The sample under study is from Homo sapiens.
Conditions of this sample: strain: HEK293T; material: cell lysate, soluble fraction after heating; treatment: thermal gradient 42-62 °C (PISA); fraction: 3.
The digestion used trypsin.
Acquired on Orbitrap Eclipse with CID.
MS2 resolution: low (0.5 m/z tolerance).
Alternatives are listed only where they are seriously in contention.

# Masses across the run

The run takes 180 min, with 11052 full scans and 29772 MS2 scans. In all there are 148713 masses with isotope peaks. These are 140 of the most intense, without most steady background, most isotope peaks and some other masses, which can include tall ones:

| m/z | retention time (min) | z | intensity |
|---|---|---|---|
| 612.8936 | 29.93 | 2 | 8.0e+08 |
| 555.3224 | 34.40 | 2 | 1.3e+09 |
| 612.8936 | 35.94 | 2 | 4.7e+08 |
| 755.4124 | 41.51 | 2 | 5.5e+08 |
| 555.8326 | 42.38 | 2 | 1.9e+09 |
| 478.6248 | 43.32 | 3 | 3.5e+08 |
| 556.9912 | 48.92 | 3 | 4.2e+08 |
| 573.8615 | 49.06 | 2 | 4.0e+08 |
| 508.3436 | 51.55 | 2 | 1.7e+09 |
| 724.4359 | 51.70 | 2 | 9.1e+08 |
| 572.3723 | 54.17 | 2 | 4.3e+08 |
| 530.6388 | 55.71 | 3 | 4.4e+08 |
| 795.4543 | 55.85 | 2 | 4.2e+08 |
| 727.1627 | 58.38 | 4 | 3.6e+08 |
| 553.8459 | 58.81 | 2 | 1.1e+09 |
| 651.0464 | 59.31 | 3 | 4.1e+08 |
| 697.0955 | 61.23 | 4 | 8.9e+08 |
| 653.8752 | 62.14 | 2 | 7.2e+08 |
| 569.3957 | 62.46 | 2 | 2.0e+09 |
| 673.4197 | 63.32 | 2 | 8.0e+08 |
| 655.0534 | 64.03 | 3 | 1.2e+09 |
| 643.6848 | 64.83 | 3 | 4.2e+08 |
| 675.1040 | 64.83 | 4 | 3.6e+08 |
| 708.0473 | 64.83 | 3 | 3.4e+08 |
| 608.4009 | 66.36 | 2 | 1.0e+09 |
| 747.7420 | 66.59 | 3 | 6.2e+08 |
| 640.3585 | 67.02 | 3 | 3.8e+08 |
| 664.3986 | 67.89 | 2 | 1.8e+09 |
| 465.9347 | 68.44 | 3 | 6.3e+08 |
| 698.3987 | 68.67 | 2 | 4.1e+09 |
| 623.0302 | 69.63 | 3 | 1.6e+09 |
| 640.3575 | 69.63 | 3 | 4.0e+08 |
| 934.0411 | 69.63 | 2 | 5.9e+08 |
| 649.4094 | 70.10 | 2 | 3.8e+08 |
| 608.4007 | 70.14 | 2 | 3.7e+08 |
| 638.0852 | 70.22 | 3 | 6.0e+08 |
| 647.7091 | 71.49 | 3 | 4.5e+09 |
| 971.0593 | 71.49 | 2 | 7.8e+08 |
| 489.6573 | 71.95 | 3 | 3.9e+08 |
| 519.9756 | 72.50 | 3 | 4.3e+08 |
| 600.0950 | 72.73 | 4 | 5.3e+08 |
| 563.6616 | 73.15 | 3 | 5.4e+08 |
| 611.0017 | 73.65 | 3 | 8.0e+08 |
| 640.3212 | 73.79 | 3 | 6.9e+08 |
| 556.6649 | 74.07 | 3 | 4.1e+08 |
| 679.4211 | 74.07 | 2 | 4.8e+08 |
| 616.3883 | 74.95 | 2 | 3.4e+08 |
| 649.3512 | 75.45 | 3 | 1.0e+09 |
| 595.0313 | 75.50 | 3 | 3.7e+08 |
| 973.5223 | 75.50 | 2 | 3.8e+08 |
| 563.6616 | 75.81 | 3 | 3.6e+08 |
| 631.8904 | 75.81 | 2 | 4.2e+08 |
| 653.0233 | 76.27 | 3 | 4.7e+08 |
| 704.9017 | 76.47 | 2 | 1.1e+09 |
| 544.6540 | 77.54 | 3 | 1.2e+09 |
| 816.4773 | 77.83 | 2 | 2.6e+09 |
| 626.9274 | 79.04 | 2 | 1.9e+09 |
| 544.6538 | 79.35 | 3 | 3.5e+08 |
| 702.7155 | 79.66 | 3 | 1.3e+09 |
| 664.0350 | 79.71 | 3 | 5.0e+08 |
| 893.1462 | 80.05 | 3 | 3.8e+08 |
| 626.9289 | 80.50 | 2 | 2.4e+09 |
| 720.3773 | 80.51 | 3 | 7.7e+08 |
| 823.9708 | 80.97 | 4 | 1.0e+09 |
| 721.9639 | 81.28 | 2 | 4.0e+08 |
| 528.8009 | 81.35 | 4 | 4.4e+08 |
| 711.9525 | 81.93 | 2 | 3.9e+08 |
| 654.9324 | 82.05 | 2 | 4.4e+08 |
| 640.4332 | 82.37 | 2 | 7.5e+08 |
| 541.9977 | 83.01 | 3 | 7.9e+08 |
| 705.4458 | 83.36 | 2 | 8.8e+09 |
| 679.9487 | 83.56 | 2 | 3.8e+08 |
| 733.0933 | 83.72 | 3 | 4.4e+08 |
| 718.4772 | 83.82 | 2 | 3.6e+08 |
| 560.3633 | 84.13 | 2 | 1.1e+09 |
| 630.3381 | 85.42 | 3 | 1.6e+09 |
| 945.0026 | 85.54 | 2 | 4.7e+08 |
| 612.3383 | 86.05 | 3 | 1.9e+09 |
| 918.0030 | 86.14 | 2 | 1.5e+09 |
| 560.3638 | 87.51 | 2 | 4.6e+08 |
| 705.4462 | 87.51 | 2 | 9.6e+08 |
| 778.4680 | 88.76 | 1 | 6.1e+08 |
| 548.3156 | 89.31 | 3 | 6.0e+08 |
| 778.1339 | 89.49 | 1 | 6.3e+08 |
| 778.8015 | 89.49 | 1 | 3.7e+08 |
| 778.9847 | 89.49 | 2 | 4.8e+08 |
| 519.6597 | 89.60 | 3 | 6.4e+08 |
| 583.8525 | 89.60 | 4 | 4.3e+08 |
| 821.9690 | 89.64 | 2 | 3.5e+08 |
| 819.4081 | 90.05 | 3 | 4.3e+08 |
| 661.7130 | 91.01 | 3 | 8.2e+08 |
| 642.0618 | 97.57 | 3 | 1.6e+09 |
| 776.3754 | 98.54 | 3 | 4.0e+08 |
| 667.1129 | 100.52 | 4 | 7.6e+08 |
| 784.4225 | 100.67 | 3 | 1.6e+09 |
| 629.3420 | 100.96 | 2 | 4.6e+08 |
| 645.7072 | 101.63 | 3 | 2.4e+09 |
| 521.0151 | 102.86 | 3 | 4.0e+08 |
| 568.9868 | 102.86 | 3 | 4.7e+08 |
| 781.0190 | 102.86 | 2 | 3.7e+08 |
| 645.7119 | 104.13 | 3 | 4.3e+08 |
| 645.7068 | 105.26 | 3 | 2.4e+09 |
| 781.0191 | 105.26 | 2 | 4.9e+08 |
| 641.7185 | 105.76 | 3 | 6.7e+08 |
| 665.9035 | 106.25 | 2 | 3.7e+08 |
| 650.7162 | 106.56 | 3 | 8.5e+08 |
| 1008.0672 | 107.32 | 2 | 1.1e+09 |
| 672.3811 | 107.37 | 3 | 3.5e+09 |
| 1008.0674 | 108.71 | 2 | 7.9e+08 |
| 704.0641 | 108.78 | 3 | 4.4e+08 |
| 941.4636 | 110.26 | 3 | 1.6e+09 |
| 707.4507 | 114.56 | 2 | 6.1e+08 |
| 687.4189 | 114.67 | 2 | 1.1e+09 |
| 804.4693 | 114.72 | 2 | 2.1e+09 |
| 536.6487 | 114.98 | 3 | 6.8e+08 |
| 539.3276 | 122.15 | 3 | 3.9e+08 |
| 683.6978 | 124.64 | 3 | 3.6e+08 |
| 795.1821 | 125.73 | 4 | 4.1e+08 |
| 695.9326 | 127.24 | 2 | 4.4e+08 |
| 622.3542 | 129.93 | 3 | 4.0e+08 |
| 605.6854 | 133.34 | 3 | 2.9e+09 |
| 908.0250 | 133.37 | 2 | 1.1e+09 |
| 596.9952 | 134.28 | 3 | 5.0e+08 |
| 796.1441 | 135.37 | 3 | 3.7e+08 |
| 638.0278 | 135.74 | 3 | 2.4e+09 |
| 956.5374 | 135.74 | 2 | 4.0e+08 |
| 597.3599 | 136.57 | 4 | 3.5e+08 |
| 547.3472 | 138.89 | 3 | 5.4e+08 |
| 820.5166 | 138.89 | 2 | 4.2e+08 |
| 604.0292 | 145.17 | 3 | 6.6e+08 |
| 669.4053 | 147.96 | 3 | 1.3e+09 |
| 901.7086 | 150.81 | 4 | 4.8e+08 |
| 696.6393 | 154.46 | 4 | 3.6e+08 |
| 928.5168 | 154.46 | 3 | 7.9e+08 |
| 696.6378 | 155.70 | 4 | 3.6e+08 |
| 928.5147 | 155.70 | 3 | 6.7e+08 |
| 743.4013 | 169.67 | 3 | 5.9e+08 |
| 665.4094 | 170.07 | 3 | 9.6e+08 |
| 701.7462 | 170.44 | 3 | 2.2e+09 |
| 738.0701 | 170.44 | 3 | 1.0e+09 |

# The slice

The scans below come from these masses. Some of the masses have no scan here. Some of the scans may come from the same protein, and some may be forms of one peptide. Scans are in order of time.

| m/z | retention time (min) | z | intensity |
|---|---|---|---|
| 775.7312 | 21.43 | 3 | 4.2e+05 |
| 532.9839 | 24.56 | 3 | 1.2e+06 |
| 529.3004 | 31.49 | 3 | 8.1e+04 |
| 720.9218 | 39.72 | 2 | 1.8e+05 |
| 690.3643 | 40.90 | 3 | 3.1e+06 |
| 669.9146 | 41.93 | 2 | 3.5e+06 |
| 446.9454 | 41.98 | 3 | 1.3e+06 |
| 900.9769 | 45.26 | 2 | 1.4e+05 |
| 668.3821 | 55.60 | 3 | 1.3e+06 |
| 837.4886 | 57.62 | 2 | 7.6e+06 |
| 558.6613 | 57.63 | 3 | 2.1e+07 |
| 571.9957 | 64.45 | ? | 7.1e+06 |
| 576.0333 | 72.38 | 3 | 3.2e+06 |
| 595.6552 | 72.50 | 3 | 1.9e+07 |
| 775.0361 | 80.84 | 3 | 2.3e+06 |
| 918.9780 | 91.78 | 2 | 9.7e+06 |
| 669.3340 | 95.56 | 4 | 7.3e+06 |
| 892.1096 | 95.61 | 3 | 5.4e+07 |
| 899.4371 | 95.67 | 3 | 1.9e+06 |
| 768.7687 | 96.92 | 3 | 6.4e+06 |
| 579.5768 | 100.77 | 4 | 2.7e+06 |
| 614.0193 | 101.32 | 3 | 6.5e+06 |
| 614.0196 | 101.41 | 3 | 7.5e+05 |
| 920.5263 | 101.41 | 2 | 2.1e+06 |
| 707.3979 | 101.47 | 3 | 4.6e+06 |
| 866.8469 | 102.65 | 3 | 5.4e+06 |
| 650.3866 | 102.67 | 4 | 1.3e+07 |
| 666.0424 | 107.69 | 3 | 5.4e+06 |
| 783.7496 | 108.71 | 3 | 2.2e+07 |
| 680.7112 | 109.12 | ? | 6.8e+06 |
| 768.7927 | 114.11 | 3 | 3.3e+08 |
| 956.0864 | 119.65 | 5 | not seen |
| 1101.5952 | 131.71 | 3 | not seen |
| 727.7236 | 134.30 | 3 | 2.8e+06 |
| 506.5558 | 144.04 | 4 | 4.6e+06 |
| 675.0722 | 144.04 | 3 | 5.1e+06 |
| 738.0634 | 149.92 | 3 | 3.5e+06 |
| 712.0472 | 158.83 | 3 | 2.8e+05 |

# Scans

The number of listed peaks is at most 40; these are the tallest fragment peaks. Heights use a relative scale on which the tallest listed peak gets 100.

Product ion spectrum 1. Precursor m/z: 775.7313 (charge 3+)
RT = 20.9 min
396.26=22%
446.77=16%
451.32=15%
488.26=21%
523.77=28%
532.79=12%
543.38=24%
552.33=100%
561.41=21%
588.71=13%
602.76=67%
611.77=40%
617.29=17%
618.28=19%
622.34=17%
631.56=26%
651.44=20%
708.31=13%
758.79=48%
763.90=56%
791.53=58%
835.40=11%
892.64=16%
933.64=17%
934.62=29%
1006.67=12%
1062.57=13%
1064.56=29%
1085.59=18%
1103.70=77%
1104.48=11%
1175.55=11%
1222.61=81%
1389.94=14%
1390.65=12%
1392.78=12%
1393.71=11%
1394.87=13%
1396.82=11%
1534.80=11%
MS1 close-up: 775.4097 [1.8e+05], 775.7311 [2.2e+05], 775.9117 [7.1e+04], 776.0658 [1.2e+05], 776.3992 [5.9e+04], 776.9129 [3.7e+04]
Best candidate: [+304.2071]-AEGDSAGTAGTPGGTPAGDK[+304.2071]
Match confidence: high, 99%
Peak annotations: 396.26 y5++, 446.77 y6++ or b7++, 451.32 y1, 532.79 b9++, 552.33 b10-H2O++ or y9++, 561.41 b10++, 602.76 y10++ or b11-H2O++, 611.77 b11++, 622.34 y11-H2O++, 631.56 y11++, 651.44 b12-H2O++, 708.31 b14-H2O++ or y13-H2O++, 758.79 b15-H2O++, 791.53 y5, 835.40 b6, 892.64 y6, 1006.67 y8, 1064.56 b9, 1085.59 y9-H2O, 1103.70 y9, 1222.61 b11, 1534.80 b15

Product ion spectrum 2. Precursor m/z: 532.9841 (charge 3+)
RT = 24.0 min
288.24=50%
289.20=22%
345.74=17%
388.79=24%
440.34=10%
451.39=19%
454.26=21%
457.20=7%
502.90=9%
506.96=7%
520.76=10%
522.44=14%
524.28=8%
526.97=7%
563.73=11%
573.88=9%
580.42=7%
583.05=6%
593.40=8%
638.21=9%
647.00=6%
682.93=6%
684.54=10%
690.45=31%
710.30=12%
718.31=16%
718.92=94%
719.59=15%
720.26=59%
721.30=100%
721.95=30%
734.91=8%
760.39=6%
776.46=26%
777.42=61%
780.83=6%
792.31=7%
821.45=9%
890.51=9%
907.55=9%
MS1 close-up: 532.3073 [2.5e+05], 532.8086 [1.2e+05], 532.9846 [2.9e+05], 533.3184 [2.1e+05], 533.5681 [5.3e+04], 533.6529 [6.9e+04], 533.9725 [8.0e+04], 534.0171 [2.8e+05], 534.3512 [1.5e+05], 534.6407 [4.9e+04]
Best candidate: [+304.2071]-RVSEMPAAK[+304.2071]
Match confidence: high, 99%
Peak annotations: 345.74 y4++, 388.79 b4++, 451.39 y1, 454.26 b5++, 502.90 b6++, 522.44 y2, 526.97 prec-H2O+++, 573.88 b8++, 593.40 y3, 690.45 y4, 776.46 b4, 821.45 y5, 890.51 b5-NH3, 907.55 b5

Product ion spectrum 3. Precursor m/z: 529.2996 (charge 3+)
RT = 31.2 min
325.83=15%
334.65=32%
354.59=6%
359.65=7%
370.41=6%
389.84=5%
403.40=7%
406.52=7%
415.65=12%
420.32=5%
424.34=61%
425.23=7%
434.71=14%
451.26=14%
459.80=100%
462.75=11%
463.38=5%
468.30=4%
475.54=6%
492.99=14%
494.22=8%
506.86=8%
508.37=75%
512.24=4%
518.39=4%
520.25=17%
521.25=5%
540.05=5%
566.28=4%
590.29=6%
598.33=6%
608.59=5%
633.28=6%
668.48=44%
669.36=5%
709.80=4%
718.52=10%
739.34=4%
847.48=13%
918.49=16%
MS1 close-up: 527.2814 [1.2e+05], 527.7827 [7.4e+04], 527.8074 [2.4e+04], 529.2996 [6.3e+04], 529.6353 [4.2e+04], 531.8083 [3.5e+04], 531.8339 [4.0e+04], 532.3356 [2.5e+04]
Best candidate: [+304.2071]-LTAQEAC[+57.0215]GK[+304.2071]
Match confidence: high, 99%
Peak annotations: 334.65 y3++, 370.41 y4++, 415.65 b5-H2O++ or b5-NH3++, 424.34 b5++, 434.71 y5++, 451.26 y1, 459.80 b6++, 508.37 y2, 590.29 b3, 668.48 y3, 669.36 y3 isotope, 718.52 b4, 739.34 y4, 847.48 b5, 918.49 b6

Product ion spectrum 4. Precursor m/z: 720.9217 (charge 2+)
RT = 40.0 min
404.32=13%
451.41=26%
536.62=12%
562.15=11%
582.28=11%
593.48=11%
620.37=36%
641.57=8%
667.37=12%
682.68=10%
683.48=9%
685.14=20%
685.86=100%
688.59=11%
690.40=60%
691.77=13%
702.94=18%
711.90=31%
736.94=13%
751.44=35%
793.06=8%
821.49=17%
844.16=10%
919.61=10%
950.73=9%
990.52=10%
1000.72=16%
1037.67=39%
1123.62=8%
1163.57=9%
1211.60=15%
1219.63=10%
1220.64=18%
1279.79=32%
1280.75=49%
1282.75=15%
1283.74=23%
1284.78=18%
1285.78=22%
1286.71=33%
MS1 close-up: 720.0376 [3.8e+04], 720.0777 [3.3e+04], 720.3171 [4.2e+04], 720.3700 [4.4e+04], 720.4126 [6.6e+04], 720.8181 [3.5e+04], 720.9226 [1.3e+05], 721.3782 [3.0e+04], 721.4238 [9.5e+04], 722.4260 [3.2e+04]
Relative to scan 2, this peptide measures about 156.10 Da lighter. The peaks in common include scan 2's y1, y3, y4 and y5. Shifted by that mass: that scan's b4 to 620.37 (b3 here), b5 to 751.44 (b4 here).
Best candidate: [+304.2071]-VSEMPAAK[+304.2071]
Match confidence: high, 99%
Peak annotations: 404.32 b1, 451.41 y1, 593.48 y3, 620.37 b3, 690.40 y4, 711.90 prec-H2O++, 751.44 b4, 821.49 y5, 919.61 b6, 990.52 b7, 1037.67 y7

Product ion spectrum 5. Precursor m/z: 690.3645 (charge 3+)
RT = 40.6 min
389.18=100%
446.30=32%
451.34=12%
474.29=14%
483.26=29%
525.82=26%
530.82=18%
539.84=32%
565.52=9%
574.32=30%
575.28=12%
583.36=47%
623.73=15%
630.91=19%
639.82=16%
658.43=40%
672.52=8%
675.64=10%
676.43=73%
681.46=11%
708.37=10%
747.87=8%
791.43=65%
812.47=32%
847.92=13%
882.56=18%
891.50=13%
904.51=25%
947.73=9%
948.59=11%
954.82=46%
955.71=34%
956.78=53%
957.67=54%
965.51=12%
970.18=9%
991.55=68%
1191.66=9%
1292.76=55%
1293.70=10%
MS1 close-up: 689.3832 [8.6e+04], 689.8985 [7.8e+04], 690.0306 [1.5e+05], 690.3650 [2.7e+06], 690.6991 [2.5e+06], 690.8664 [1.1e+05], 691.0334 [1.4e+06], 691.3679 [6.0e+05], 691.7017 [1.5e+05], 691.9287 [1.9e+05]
Best candidate: [+304.2071]-RGSGDTSISIDTEASIR
Match confidence: high, 99%
Peak annotations: 389.18 b5++, 446.30 y4, 483.26 b7++, 530.82 b8-H2O++, 539.84 b8++, 574.32 b9-H2O++, 583.36 b9++, 630.91 b10-H2O++, 639.82 b10++, 658.43 y6-H2O, 676.43 y6, 747.87 b12++, 791.43 y7, 812.47 b13++, 847.92 b14++, 882.56 b15-H2O++, 891.50 b15++, 904.51 y8, 965.51 b7, 991.55 y9, 1191.66 y11, 1292.76 y12, 1293.70 y12 isotope

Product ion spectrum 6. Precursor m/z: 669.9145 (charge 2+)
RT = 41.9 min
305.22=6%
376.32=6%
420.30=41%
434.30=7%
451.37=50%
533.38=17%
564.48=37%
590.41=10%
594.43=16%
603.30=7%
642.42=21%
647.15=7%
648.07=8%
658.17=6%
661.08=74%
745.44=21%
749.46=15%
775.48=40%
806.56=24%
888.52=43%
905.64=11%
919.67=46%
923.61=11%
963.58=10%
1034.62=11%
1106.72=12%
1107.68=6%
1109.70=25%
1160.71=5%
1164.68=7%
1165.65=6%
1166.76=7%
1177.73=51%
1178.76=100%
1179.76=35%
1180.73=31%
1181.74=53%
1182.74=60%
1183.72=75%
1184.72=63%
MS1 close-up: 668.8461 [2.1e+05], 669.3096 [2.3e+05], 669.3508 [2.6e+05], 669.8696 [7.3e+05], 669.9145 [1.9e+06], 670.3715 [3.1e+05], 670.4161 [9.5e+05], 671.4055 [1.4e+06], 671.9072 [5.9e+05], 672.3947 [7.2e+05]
Best candidate: [+304.2071]-DLGGQIK[+304.2071]
Match confidence: high, 98%
Peak annotations: 420.30 b1, 434.30 y1-NH3, 451.37 y1, 533.38 b2, 564.48 y2, 590.41 b3, 661.08 prec-H2O++, 749.46 y4, 775.48 b5, 806.56 y5, 888.52 b6, 919.67 y6

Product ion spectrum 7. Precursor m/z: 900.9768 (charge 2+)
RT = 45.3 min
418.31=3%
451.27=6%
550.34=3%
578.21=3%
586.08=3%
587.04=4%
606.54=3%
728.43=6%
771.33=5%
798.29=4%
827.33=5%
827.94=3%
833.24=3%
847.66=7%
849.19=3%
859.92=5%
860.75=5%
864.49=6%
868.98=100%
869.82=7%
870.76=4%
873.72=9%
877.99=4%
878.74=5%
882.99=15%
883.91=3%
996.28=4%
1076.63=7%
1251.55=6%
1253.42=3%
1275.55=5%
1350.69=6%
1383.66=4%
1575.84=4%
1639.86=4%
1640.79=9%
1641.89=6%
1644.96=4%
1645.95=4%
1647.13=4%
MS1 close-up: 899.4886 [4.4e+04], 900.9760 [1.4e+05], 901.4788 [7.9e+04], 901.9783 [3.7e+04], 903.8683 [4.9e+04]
Best candidate: [+304.2071]-LC[+57.0215]M[+15.9949]PDANEVK[+304.2071]
Match confidence: fairly high, 90%
Peak annotations: 418.31 b1, 451.27 y1, 578.21 b2, 864.49 y5, 1076.63 y7, 1251.55 b8, 1350.69 b9, 1383.66 y9

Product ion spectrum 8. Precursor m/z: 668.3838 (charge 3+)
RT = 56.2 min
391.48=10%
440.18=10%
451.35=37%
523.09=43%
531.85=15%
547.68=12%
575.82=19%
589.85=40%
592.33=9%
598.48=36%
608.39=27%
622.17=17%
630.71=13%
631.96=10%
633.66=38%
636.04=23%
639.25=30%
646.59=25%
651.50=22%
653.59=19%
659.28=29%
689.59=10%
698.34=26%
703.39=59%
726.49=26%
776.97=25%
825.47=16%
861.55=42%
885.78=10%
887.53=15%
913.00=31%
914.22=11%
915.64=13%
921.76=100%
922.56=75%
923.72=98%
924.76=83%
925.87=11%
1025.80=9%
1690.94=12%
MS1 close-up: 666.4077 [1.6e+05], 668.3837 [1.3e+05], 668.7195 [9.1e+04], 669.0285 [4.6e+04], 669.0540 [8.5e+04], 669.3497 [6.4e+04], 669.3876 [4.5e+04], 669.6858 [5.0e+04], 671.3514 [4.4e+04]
Best candidate: [+304.2071]-TSDRDVTVVQFK[+304.2071]
Match confidence: high, 99%
Peak annotations: 440.18 b5++, 451.35 y1, 589.85 b8++, 598.48 y2, 608.39 b3, 639.25 b9++, 689.59 y9-H2O++, 698.34 y9++, 703.39 b10++, 726.49 y3, 776.97 b11++, 825.47 y4, 861.55 b5-H2O, 1025.80 y6

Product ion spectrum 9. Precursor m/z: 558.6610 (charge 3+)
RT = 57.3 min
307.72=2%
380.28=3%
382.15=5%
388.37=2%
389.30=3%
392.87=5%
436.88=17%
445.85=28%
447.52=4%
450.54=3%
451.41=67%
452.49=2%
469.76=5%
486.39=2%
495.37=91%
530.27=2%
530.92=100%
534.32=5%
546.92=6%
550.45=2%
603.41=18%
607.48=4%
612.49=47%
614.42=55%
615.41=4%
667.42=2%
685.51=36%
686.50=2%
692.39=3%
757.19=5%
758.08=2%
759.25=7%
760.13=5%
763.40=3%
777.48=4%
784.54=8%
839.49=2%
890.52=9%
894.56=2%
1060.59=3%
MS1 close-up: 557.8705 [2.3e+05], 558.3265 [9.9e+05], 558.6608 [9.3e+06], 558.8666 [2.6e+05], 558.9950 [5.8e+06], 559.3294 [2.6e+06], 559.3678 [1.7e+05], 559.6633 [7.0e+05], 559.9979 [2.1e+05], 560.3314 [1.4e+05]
Best candidate: [+304.2071]-QTSAFVEGVK[+304.2071]
Match confidence: fairly high, 90%
Peak annotations: 451.41 y1, 452.49 y1 isotope, 469.76 b6++, 550.45 y2, 603.41 b3-H2O or b9-H2O++, 607.48 y3, 612.49 b9++, 692.39 b4, 839.49 b5

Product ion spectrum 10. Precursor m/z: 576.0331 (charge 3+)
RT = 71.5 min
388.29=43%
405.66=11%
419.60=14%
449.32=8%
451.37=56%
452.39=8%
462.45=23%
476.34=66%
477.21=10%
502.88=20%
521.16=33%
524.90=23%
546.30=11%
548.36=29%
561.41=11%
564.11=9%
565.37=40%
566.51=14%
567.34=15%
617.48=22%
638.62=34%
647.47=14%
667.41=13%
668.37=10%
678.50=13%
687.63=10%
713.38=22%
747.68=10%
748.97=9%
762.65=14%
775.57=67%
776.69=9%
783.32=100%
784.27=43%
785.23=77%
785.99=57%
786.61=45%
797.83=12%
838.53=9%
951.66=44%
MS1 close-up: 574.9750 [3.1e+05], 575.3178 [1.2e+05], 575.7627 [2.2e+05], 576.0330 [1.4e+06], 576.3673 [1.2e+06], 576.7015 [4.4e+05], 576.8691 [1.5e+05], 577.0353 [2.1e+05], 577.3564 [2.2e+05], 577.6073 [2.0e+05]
Best candidate: [+304.2071]-RYTIIPLNK[+304.2071]
Match confidence: high, 99%
Peak annotations: 388.29 y4++, 451.37 y1, 452.39 y1 isotope, 476.34 b5++, 524.90 b6++, 548.36 y2-NH3, 565.37 y2, 566.51 y2 isotope, 638.62 b8++, 678.50 y3, 775.57 y4, 776.69 y4 isotope, 838.53 b4, 951.66 b5

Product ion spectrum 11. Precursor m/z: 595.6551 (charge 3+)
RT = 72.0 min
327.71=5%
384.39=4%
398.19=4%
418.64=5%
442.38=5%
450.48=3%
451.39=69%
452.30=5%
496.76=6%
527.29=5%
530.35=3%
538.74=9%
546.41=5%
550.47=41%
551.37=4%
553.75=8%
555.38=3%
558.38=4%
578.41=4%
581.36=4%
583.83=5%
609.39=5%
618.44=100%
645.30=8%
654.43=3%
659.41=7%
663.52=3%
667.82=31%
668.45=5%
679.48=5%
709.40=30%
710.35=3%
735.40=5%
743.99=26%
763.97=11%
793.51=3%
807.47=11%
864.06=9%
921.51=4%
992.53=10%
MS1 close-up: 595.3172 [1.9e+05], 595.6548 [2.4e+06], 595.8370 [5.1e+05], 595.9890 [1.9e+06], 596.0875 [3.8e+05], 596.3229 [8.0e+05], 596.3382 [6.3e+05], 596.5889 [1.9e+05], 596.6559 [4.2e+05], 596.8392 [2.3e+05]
Best candidate: [+304.2071]-LC[+57.0215]MPDANEVK[+304.2071]
Match confidence: high, 99%
Peak annotations: 451.39 y1, 496.76 b6++, 538.74 y7++, 550.47 y2, 551.37 y2 isotope, 578.41 b2, 609.39 b8-H2O++, 618.44 b8++, 667.82 b9++, 679.48 y3, 709.40 b3, 710.35 b3 isotope, 793.51 y4, 921.51 b5, 992.53 b6

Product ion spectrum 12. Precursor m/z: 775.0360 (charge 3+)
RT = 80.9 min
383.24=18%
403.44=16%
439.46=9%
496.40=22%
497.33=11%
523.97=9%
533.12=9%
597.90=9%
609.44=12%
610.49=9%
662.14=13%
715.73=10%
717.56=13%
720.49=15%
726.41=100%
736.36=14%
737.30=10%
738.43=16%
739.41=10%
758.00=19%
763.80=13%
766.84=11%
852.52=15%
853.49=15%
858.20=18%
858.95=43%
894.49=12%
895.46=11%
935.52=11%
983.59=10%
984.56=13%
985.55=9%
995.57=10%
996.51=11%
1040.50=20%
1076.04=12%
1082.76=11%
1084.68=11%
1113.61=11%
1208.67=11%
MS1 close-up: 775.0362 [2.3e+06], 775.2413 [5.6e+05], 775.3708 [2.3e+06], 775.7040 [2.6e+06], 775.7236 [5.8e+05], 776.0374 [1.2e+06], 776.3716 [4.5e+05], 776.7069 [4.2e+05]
Best candidate: [+304.2071]-MDANSATSEEMNEIIHAR
Match confidence: high, 99%
Peak annotations: 383.24 y3, 496.40 y4, 609.44 y5, 715.73 y12++, 720.49 y6-H2O, 736.36 b4, 738.43 y6, 852.52 y7, 858.20 b13++, 894.49 b6, 983.59 y8, 995.57 b7

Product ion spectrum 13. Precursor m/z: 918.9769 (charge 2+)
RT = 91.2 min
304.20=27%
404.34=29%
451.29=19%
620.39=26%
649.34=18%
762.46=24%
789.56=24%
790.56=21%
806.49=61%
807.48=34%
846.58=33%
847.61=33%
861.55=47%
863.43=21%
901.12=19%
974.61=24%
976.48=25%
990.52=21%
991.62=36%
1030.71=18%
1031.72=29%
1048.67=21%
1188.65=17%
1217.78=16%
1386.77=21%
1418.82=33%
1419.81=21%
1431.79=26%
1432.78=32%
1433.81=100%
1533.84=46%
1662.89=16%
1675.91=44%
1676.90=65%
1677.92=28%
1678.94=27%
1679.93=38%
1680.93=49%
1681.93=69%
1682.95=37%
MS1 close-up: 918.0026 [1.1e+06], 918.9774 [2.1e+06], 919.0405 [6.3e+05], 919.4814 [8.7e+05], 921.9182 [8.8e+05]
Best candidate: [+304.2071]-TNELVLSLEDDER
Match confidence: high, 99%
Peak annotations: 304.20 y2, 649.34 b3, 762.46 b4, 861.55 b5, 863.43 y7, 974.61 b6, 976.48 y8, 1188.65 y10, 1418.82 b10, 1419.81 b10 isotope, 1431.79 y12, 1533.84 b11, 1662.89 b12

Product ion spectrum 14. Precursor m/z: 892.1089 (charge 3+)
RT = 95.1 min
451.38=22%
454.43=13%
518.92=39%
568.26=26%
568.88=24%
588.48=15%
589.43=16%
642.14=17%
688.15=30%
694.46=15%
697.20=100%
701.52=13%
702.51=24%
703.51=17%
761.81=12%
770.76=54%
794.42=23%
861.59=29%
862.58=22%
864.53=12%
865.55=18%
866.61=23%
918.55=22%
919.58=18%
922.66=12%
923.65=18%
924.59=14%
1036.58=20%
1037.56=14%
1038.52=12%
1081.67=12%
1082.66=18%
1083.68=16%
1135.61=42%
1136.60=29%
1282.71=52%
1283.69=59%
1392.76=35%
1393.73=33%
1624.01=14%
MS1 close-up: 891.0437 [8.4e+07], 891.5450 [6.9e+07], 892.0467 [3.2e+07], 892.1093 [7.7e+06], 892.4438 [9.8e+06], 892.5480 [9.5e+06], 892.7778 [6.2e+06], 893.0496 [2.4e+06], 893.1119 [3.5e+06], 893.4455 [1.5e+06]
Best candidate: [+304.2071]-DC[+57.0215]VDIEVFPAGENTEDQK[+304.2071]
Match confidence: fairly high, 90%
Peak annotations: 451.38 y1, 454.43 b5++, 518.92 b6++, 694.46 y3, 697.20 y10++, 770.76 y11++, 794.42 b4, 924.59 y5, 1036.58 b6, 1037.56 b6 isotope, 1135.61 b7, 1136.60 b7 isotope, 1282.71 b8, 1392.76 y10, 1393.73 y10 isotope

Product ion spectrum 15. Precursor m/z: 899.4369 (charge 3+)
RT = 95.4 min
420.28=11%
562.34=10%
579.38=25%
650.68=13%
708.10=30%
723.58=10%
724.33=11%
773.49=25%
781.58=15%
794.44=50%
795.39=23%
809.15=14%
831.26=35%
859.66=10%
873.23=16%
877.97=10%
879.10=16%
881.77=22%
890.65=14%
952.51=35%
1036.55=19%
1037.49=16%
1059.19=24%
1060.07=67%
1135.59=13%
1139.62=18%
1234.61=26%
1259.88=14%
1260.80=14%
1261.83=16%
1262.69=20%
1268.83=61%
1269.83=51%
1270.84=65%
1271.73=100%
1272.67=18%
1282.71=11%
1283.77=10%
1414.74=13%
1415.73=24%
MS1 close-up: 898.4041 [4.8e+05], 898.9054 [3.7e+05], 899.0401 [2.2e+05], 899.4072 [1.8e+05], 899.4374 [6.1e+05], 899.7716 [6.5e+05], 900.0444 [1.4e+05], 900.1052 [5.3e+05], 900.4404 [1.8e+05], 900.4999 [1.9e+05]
Best candidate: [+304.2071]-DC[+57.0215]VDIEVFPAGENTEDQK[+304.2071] with a sodium ion in place of a proton (+21.982 Da); the site is not settled
Match confidence: low, 40%
Peak annotations: 420.28 b1, 562.34 b2-H2O or y2-NH3, 579.38 y2, 708.10 y10++, 781.58 y11++, 794.44 b4, 795.39 b4 isotope, 831.26 y12++, 877.97 b13-H2O++, 1036.55 b6, 1037.49 b6 isotope, 1059.19 y16++, 1135.59 b7, 1282.71 b8, 1283.77 b8 isotope, 1414.74 y10

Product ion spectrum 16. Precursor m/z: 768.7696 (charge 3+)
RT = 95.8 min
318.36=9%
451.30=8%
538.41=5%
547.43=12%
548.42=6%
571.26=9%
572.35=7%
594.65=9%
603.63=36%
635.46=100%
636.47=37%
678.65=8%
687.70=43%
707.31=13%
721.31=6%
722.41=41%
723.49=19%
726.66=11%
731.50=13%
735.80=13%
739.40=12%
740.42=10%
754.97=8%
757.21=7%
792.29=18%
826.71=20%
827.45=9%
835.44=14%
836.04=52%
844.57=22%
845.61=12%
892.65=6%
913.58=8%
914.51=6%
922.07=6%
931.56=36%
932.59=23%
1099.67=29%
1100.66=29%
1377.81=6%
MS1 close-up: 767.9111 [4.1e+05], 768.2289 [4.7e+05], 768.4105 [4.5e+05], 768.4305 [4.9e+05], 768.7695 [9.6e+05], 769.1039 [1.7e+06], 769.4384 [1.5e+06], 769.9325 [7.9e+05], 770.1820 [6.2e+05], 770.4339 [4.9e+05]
Best candidate: [+304.2071]-ELPSLSPAPDTGLSPSK[+304.2071]
Match confidence: high, 99%
Peak annotations: 318.36 y3++, 451.30 y1, 538.41 y2, 547.43 b2, 603.63 y9++, 635.46 y3, 636.47 y3 isotope, 678.65 y11-H2O++, 687.70 y11++, 707.31 b11++, 722.41 y4, 723.49 y4 isotope, 726.66 b12-H2O++, 731.50 b4, 735.80 b12++, 792.29 b13++, 826.71 b14-H2O++, 835.44 b14++ or y5, 844.57 b5, 845.61 b5 isotope, 892.65 y6, 913.58 b6-H2O, 931.56 b6, 932.59 b6 isotope, 1099.67 b8

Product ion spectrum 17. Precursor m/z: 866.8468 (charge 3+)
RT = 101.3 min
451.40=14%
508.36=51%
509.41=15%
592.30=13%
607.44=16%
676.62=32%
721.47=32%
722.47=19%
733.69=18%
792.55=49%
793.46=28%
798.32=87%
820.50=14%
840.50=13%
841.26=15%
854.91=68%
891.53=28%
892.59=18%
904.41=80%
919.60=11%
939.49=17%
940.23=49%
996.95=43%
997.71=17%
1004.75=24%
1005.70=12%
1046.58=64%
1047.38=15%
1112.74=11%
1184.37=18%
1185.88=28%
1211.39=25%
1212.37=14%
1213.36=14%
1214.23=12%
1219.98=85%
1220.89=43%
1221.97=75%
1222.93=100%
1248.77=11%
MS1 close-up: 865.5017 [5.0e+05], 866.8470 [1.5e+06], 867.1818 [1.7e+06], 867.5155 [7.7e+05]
Best candidate: [+304.2071]-ASEVEVK[+304.2071]NEIVANVGK[+304.2071]
Match confidence: high, 99%
Peak annotations: 451.40 y1, 508.36 y2, 509.41 y2 isotope, 592.30 b3, 607.44 y3, 676.62 b7++, 721.47 y4, 722.47 y4 isotope, 733.69 b8++, 792.55 y5, 793.46 y5 isotope, 798.32 b9++, 820.50 b5, 840.50 y10++, 854.91 b10++, 891.53 y6, 892.59 y6 isotope, 904.41 b11++, 919.60 b6, 939.49 b12++, 996.95 b13++, 1004.75 y7, 1005.70 y7 isotope, 1046.58 b14++

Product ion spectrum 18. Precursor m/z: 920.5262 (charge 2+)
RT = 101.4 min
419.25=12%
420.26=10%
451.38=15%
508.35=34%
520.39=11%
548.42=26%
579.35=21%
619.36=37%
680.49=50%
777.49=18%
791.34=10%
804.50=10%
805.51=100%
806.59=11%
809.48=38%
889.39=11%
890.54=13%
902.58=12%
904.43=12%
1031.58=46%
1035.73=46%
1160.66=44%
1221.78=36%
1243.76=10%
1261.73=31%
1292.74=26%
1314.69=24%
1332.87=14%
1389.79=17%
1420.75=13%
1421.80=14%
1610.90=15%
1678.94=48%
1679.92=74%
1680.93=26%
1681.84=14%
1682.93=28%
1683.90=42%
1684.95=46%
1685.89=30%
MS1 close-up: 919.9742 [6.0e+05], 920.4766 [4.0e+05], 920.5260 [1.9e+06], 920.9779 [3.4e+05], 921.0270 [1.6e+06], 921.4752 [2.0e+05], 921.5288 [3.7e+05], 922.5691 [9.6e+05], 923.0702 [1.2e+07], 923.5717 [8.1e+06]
Best candidate: [+304.2071]-NEAWILETAGK[+304.2071]
Match confidence: high, 99%
Peak annotations: 419.25 b1, 451.38 y1, 508.35 y2, 520.39 a2, 548.42 b2, 579.35 y3, 619.36 b3, 680.49 y4, 777.49 a4, 805.51 b4, 806.59 b4 isotope, 809.48 y5, 890.54 a5, 1031.58 b6, 1035.73 y7, 1160.66 b7, 1221.78 y8, 1243.76 b8-H2O, 1261.73 b8, 1292.74 y9, 1314.69 b9-H2O, 1332.87 b9, 1389.79 b10, 1421.80 y10

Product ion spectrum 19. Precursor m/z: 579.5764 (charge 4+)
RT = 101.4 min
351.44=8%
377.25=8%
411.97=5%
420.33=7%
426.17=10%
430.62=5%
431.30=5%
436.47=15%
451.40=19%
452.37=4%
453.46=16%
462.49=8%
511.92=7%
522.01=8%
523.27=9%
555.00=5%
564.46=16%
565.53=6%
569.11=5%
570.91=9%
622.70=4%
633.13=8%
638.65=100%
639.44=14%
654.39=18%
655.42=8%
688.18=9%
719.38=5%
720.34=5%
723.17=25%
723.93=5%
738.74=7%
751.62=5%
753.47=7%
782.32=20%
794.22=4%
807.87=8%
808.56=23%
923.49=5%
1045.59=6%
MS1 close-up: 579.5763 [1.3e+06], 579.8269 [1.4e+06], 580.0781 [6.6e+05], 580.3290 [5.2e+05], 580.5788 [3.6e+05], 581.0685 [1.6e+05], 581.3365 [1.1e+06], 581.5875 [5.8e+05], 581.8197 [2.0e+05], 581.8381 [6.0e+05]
Best candidate: [+304.2071]-DYAVSTVPVADGLHLK[+304.2071] with a sodium ion in place of a proton (+21.982 Da) (unlocalised)
Match confidence: fairly high, 90%
Peak annotations: 351.44 y3++, 377.25 b4++, 420.33 b1, 426.17 y9+++, 436.47 y5++, 451.40 y1, 452.37 y1 isotope, 522.01 y12+++, 564.46 y2, 565.53 y2 isotope, 633.13 y15+++, 638.65 y9++, 654.39 b3, 655.42 b3 isotope, 688.18 y10++, 723.17 b11++, 738.74 y11++, 751.62 b12++, 753.47 b4, 782.32 y12++, 807.87 b13++, 923.49 b6-H2O

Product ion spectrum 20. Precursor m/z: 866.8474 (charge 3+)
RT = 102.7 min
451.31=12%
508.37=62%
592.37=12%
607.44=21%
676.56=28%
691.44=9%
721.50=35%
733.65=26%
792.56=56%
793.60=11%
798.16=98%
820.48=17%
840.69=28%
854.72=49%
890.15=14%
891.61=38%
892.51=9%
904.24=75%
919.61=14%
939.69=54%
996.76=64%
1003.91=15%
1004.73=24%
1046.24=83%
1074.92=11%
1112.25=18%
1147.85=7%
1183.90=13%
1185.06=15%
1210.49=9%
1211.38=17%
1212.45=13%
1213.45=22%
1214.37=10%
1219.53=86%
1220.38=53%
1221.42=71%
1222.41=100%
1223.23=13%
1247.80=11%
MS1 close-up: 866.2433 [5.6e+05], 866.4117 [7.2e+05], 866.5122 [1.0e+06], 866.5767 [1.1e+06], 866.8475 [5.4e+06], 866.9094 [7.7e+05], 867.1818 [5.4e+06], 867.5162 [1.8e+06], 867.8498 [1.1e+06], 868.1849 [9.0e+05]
The same precursor as scan 17. Shared peaks include that scan's y1, y2, y3, y4, y5, y6, y7 and y10++.
Best candidate: [+304.2071]-ASEVEVK[+304.2071]NEIVANVGK[+304.2071]
Match confidence: high, 99%
Peak annotations: 451.31 y1, 508.37 y2, 592.37 b3, 607.44 y3, 676.56 b7++, 691.44 b4, 721.50 y4, 733.65 b8++, 792.56 y5, 793.60 y5 isotope, 798.16 b9++, 820.48 b5, 840.69 y10++, 854.72 b10++, 890.15 y11++, 891.61 y6, 892.51 y6 isotope, 904.24 b11++, 919.61 b6, 939.69 b12++, 996.76 b13++, 1004.73 y7, 1046.24 b14++, 1074.92 b15++, 1112.25 y15++, 1247.80 y9

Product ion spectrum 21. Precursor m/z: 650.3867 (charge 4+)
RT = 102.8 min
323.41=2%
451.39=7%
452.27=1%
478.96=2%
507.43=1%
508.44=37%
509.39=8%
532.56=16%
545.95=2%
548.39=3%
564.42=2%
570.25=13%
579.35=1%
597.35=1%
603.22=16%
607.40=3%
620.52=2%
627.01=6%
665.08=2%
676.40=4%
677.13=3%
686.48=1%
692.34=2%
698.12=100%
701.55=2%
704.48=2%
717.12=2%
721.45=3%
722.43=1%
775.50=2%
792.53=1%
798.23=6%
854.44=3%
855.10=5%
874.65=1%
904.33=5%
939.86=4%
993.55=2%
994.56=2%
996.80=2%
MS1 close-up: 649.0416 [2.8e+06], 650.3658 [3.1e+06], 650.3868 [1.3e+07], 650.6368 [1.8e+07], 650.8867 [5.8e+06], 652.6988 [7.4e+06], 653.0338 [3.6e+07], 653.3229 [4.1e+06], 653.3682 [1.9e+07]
The same neutral mass as scan 17, in a different charge state, but 2 min later. The peaks in common include scan 17's b9++, b10++, b11++, b12++, y1, y2, y3 and y4.
Best candidate: [+304.2071]-ASEVEVK[+304.2071]NEIVANVGK[+304.2071]
Match confidence: high, 99%
Peak annotations: 451.39 y1, 452.27 y1 isotope, 508.44 y2, 509.39 y2 isotope, 607.40 y3, 676.40 b7++, 721.45 y4, 722.43 y4 isotope, 798.23 b9++, 854.44 b10++, 904.33 b11++, 939.86 b12++

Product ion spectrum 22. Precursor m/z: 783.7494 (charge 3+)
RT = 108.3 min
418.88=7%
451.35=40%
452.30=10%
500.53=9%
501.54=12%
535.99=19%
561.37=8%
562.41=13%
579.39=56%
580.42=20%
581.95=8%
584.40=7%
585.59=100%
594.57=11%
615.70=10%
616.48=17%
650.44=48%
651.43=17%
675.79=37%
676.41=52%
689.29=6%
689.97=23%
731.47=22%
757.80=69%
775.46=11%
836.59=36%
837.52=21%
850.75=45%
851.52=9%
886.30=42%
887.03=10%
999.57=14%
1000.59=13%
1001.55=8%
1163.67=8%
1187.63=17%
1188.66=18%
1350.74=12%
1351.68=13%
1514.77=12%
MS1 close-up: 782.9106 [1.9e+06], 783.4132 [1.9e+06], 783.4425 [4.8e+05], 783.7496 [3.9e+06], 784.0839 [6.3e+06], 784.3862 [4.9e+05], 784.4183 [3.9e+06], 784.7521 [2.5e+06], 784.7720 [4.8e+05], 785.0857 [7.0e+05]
Best candidate: [+304.2071]-EINNPESVYYWAQK[+304.2071]
Match confidence: high, 99%
Peak annotations: 418.88 y4++, 451.35 y1, 452.30 y1 isotope, 500.53 y5++, 535.99 b7-H2O++, 561.37 y2-H2O, 562.41 y2-NH3, 579.39 y2, 580.42 y2 isotope, 581.95 y6++, 585.59 b8-H2O++, 594.57 b8++, 650.44 y3, 651.43 y3 isotope, 675.79 b9++, 757.80 b10++, 775.46 b4, 836.59 y4, 837.52 y4 isotope, 850.75 b11++, 886.30 b12++, 999.57 y5, 1187.63 b8, 1350.74 b9

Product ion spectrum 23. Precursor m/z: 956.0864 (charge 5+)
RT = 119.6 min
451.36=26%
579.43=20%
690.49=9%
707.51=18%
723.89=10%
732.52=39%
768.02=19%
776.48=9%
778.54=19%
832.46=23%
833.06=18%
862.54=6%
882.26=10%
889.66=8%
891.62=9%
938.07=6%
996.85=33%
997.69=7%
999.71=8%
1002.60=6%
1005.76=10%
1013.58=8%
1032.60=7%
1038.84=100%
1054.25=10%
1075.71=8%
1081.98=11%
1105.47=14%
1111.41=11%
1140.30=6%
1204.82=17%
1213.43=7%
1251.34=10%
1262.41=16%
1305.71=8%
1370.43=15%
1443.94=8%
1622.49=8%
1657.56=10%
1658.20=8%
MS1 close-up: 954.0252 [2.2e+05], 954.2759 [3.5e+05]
Best candidate: [+304.2071]-VDTGVILEEGELK[+304.2071]DDGEDSEM[+15.9949]QVEAPSDSSVIAQQK[+304.2071]
Match confidence: high, 99%
Peak annotations: 451.36 y1, 579.43 y2, 690.49 y3-NH3, 707.51 y3, 732.52 y11++, 768.02 y12++, 776.48 b5, 778.54 y4, 832.46 y13++, 882.26 y14++, 889.66 b6, 891.62 y5, 996.85 b13++, 1002.60 b7, 1054.25 b14++, 1140.30 b16++, 1204.82 b17++, 1262.41 b18++, 1305.71 b19++, 1370.43 b20++, 1443.94 b21++, 1657.56 b25++

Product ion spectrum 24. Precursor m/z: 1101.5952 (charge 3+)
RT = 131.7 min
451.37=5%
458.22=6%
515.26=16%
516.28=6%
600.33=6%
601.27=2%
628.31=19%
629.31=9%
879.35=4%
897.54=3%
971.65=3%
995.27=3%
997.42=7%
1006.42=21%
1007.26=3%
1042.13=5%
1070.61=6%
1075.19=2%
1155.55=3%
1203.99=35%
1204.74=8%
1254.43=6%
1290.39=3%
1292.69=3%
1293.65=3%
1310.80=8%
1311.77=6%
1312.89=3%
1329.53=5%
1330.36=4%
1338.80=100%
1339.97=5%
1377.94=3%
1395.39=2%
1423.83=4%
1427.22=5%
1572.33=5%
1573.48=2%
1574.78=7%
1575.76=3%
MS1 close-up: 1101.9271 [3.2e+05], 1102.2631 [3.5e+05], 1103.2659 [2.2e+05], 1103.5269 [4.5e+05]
Best candidate: [+42.0106]-MFHGIPATPGIGAPGNK[+304.2071]PELYEEVK[+304.2071]
Match confidence: fairly high, 90%
Peak annotations: 451.37 y1, 458.22 b3, 515.26 b4, 516.28 b4 isotope, 600.33 a5, 628.31 b5, 629.31 b5 isotope, 897.54 b8, 971.65 y5, 1006.42 y12++, 1203.99 y17++, 1254.43 y18++, 1292.69 b13, 1293.65 b13 isotope, 1310.80 y8, 1311.77 y8 isotope

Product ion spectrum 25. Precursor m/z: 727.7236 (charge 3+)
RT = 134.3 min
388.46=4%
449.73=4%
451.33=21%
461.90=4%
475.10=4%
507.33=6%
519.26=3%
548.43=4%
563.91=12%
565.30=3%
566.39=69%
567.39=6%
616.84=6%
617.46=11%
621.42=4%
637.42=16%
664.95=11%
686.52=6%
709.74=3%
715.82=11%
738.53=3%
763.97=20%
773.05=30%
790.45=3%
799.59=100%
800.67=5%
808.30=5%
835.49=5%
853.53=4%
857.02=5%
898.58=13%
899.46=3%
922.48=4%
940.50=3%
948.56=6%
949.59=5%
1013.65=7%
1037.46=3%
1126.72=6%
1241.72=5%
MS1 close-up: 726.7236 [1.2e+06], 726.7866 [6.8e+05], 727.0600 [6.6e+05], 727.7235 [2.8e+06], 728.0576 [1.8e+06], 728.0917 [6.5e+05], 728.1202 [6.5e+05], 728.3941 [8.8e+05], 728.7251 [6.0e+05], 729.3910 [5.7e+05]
Best candidate: [+304.2071]-FAYIVDLDSDTADK[+304.2071]
Match confidence: high, 99%
Peak annotations: 451.33 y1, 519.26 y7-H2O++, 548.43 y2-H2O, 563.91 b7++, 566.39 y2, 567.39 y2 isotope, 621.42 b8++, 637.42 y3, 664.95 b9++, 686.52 b3, 738.53 y4, 763.97 b11-H2O++, 773.05 b11++, 799.59 b4 or b12-H2O++, 835.49 y5-H2O, 853.53 y5, 898.58 b5, 899.46 b5 isotope, 922.48 y6-H2O, 940.50 y6, 1013.65 b6, 1126.72 b7, 1241.72 b8

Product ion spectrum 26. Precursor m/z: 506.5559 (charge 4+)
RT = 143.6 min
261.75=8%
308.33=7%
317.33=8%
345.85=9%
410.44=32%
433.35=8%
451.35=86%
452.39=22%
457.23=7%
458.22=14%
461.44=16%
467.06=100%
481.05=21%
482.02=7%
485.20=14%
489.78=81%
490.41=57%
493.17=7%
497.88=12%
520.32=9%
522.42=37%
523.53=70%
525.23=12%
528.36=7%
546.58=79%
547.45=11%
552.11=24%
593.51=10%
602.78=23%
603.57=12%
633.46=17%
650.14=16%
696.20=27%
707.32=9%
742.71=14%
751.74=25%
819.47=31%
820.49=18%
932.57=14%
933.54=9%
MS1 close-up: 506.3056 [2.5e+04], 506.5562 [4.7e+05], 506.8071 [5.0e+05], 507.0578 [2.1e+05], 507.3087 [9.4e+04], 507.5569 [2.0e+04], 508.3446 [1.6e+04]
Best candidate: [+304.2071]-QSLGELIGTLNAAK[+304.2071]
Match confidence: high, 99%
Peak annotations: 261.75 y2++, 317.33 b3++, 451.35 y1, 452.39 y1 isotope, 461.44 y6++, 481.05 y7-H2O++, 489.78 y7++, 520.32 b2, 522.42 y2, 523.53 b7++, 546.58 y8++, 552.11 b8++, 593.51 y3 or b9-H2O++, 602.78 y9++ or b9++, 633.46 b3, 650.14 b10-H2O++, 696.20 y11++, 751.74 b12++, 819.47 b5, 932.57 b6, 933.54 b6 isotope

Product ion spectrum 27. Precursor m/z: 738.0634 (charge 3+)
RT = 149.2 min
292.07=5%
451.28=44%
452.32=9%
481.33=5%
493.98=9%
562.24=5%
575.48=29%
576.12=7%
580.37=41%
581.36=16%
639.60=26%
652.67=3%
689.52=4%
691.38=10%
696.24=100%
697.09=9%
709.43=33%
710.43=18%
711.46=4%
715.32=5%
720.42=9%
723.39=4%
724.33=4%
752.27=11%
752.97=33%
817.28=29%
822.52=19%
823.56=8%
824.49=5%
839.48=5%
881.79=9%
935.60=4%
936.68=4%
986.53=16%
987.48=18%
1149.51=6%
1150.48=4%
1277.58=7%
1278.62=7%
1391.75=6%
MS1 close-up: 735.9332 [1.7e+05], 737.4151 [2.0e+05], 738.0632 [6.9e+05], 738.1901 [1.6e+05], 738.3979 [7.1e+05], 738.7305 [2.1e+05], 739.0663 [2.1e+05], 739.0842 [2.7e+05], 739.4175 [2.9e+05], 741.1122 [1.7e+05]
Best candidate: [+304.2071]-AANYDFYQLLEEK[+304.2071]
Match confidence: high, 99%
Peak annotations: 451.28 y1, 452.32 y1 isotope, 493.98 b6++, 575.48 b7++, 580.37 y2, 581.36 y2 isotope, 639.60 b8++, 691.38 y3-H2O, 696.24 b9++, 709.43 y3, 710.43 y3 isotope, 752.27 b10++, 817.28 b11++ or y10-H2O++, 822.52 y4, 823.56 y4 isotope, 839.48 b5, 881.79 b12++, 935.60 y5, 986.53 b6, 1149.51 b7, 1150.48 b7 isotope, 1277.58 b8, 1278.62 b8 isotope

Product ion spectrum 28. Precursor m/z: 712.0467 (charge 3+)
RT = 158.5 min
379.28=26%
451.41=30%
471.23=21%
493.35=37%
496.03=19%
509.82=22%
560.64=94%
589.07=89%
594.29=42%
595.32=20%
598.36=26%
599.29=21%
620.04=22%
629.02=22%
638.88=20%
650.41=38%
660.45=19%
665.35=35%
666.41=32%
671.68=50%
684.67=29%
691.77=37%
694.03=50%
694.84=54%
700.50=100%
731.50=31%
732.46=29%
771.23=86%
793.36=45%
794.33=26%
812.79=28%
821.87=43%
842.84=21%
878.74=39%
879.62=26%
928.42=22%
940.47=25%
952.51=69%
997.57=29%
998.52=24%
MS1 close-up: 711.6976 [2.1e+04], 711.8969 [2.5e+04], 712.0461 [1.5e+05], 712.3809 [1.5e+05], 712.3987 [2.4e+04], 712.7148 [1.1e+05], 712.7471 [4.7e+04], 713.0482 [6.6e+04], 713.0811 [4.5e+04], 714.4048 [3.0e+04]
Best candidate: [+304.2071]-LLEAFGTTGFQATNFGR
Match confidence: high, 99%
Peak annotations: 379.28 y3, 471.23 y8++, 493.35 y4, 560.64 b8-H2O++, 589.07 b9-H2O++, 594.29 y5, 595.32 y5 isotope, 620.04 y12-H2O++, 629.02 y12++, 660.45 b3, 665.35 y6, 671.68 b10++, 731.50 b4, 771.23 b12++, 793.36 y7, 794.33 y7 isotope, 821.87 b13++, 878.74 b14++ or b5, 940.47 y8, 997.57 y9

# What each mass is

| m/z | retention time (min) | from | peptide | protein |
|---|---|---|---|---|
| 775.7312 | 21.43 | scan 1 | [+304.2071]-AEGDSAGTAGTPGGTPAGDK[+304.2071] | SMARCD2 |
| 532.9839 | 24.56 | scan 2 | [+304.2071]-RVSEMPAAK[+304.2071] | GTF2F1 |
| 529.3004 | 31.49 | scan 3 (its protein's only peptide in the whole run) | [+304.2071]-LTAQEAC[+57.0215]GK[+304.2071] | CDYL (rests on one peptide) |
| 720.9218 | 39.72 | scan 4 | [+304.2071]-VSEMPAAK[+304.2071] | GTF2F1 |
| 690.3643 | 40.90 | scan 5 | [+304.2071]-RGSGDTSISIDTEASIR | LRRFIP1 |
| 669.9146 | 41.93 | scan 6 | [+304.2071]-DLGGQIK[+304.2071] | ORC3 |
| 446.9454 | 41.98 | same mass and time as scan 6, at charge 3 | [+304.2071]-DLGGQIK[+304.2071] | ORC3 |
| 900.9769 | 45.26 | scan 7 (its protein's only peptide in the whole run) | [+304.2071]-LC[+57.0215]M[+15.9949]PDANEVK[+304.2071] | OCRL (rests on one peptide) |
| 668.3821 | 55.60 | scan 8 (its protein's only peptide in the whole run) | [+304.2071]-TSDRDVTVVQFK[+304.2071] | RESF1 (rests on one peptide) |
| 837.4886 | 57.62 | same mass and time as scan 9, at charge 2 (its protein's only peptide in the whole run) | [+304.2071]-QTSAFVEGVK[+304.2071] | PUS3 (rests on one peptide) |
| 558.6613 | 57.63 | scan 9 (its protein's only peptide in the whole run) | [+304.2071]-QTSAFVEGVK[+304.2071] | PUS3 (rests on one peptide) |
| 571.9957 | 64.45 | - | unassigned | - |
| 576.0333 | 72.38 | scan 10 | [+304.2071]-RYTIIPLNK[+304.2071] | SMC2 |
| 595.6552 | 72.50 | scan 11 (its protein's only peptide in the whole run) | [+304.2071]-LC[+57.0215]MPDANEVK[+304.2071] | OCRL (rests on one peptide) |
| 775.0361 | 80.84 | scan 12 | [+304.2071]-MDANSATSEEMNEIIHAR | ORC3 |
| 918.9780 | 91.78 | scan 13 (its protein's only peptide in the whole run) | [+304.2071]-TNELVLSLEDDER | C2orf76 (rests on one peptide) |
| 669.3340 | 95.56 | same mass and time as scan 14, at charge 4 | [+304.2071]-DC[+57.0215]VDIEVFPAGENTEDQK[+304.2071] | LRRFIP1 |
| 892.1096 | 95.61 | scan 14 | [+304.2071]-DC[+57.0215]VDIEVFPAGENTEDQK[+304.2071] | LRRFIP1 |
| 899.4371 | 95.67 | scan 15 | [+304.2071]-DC[+57.0215]VDIEVFPAGENTEDQK[+304.2071] with a sodium ion in place of a proton (+21.982 Da); the site is not settled (only a guess) | LRRFIP1, if the peptide is right |
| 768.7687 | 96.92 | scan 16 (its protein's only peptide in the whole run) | [+304.2071]-ELPSLSPAPDTGLSPSK[+304.2071] | PI4KB (rests on one peptide) |
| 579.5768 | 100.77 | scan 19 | [+304.2071]-DYAVSTVPVADGLHLK[+304.2071] with a sodium ion in place of a proton (+21.982 Da); the site is not settled | DDAH1 |
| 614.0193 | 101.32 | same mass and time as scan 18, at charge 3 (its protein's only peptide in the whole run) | [+304.2071]-NEAWILETAGK[+304.2071] | SCRN3 (rests on one peptide) |
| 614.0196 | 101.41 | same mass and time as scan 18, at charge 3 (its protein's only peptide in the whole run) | [+304.2071]-NEAWILETAGK[+304.2071] | SCRN3 (rests on one peptide) |
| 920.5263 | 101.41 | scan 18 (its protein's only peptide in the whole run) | [+304.2071]-NEAWILETAGK[+304.2071] | SCRN3 (rests on one peptide) |
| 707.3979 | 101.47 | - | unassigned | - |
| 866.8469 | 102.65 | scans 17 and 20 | [+304.2071]-ASEVEVK[+304.2071]NEIVANVGK[+304.2071] | LRRFIP1 |
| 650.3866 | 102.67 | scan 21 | [+304.2071]-ASEVEVK[+304.2071]NEIVANVGK[+304.2071] | LRRFIP1 |
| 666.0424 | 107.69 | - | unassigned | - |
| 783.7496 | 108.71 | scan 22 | [+304.2071]-EINNPESVYYWAQK[+304.2071] | DHPS |
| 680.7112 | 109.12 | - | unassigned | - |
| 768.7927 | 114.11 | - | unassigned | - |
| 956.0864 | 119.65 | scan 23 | [+304.2071]-VDTGVILEEGELK[+304.2071]DDGEDSEM[+15.9949]QVEAPSDSSVIAQQK[+304.2071] | CPSF2 |
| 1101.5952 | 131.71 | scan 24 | [+42.0106]-MFHGIPATPGIGAPGNK[+304.2071]PELYEEVK[+304.2071] | VPS28 |
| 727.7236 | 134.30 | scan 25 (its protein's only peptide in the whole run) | [+304.2071]-FAYIVDLDSDTADK[+304.2071] | TRIM47 (rests on one peptide) |
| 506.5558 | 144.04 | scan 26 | [+304.2071]-QSLGELIGTLNAAK[+304.2071] | TPI1 |
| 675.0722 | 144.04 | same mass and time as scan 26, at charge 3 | [+304.2071]-QSLGELIGTLNAAK[+304.2071] | TPI1 |
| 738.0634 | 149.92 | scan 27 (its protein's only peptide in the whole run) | [+304.2071]-AANYDFYQLLEEK[+304.2071] | SMG8 (rests on one peptide) |
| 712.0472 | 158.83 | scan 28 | [+304.2071]-LLEAFGTTGFQATNFGR | DHPS |

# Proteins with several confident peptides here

- Scans 2 and 4: 2 peptides of General transcription factor IIF subunit 1 (GTF2F1, P35269). These scans cover residues 413-421 of its 517 residues.
- Scans 5, 14, 17, 20 and 21: 3 peptides of Leucine-rich repeat flightless-interacting protein 1 (LRRFIP1, Q32MZ4). These scans cover residues 118-134, 299-314 and 333-350 of its 808 residues. Scan 15 may belong here too.
- Scans 6 and 12: 2 peptides of Origin recognition complex subunit 3 (ORC3, Q9UBD5). These scans cover residues 90-96 and 662-679 of its 711 residues.
- Scans 22 and 28: 2 peptides of Deoxyhypusine synthase (DHPS, P49366). These scans cover residues 45-61 and 213-226 of its 369 residues.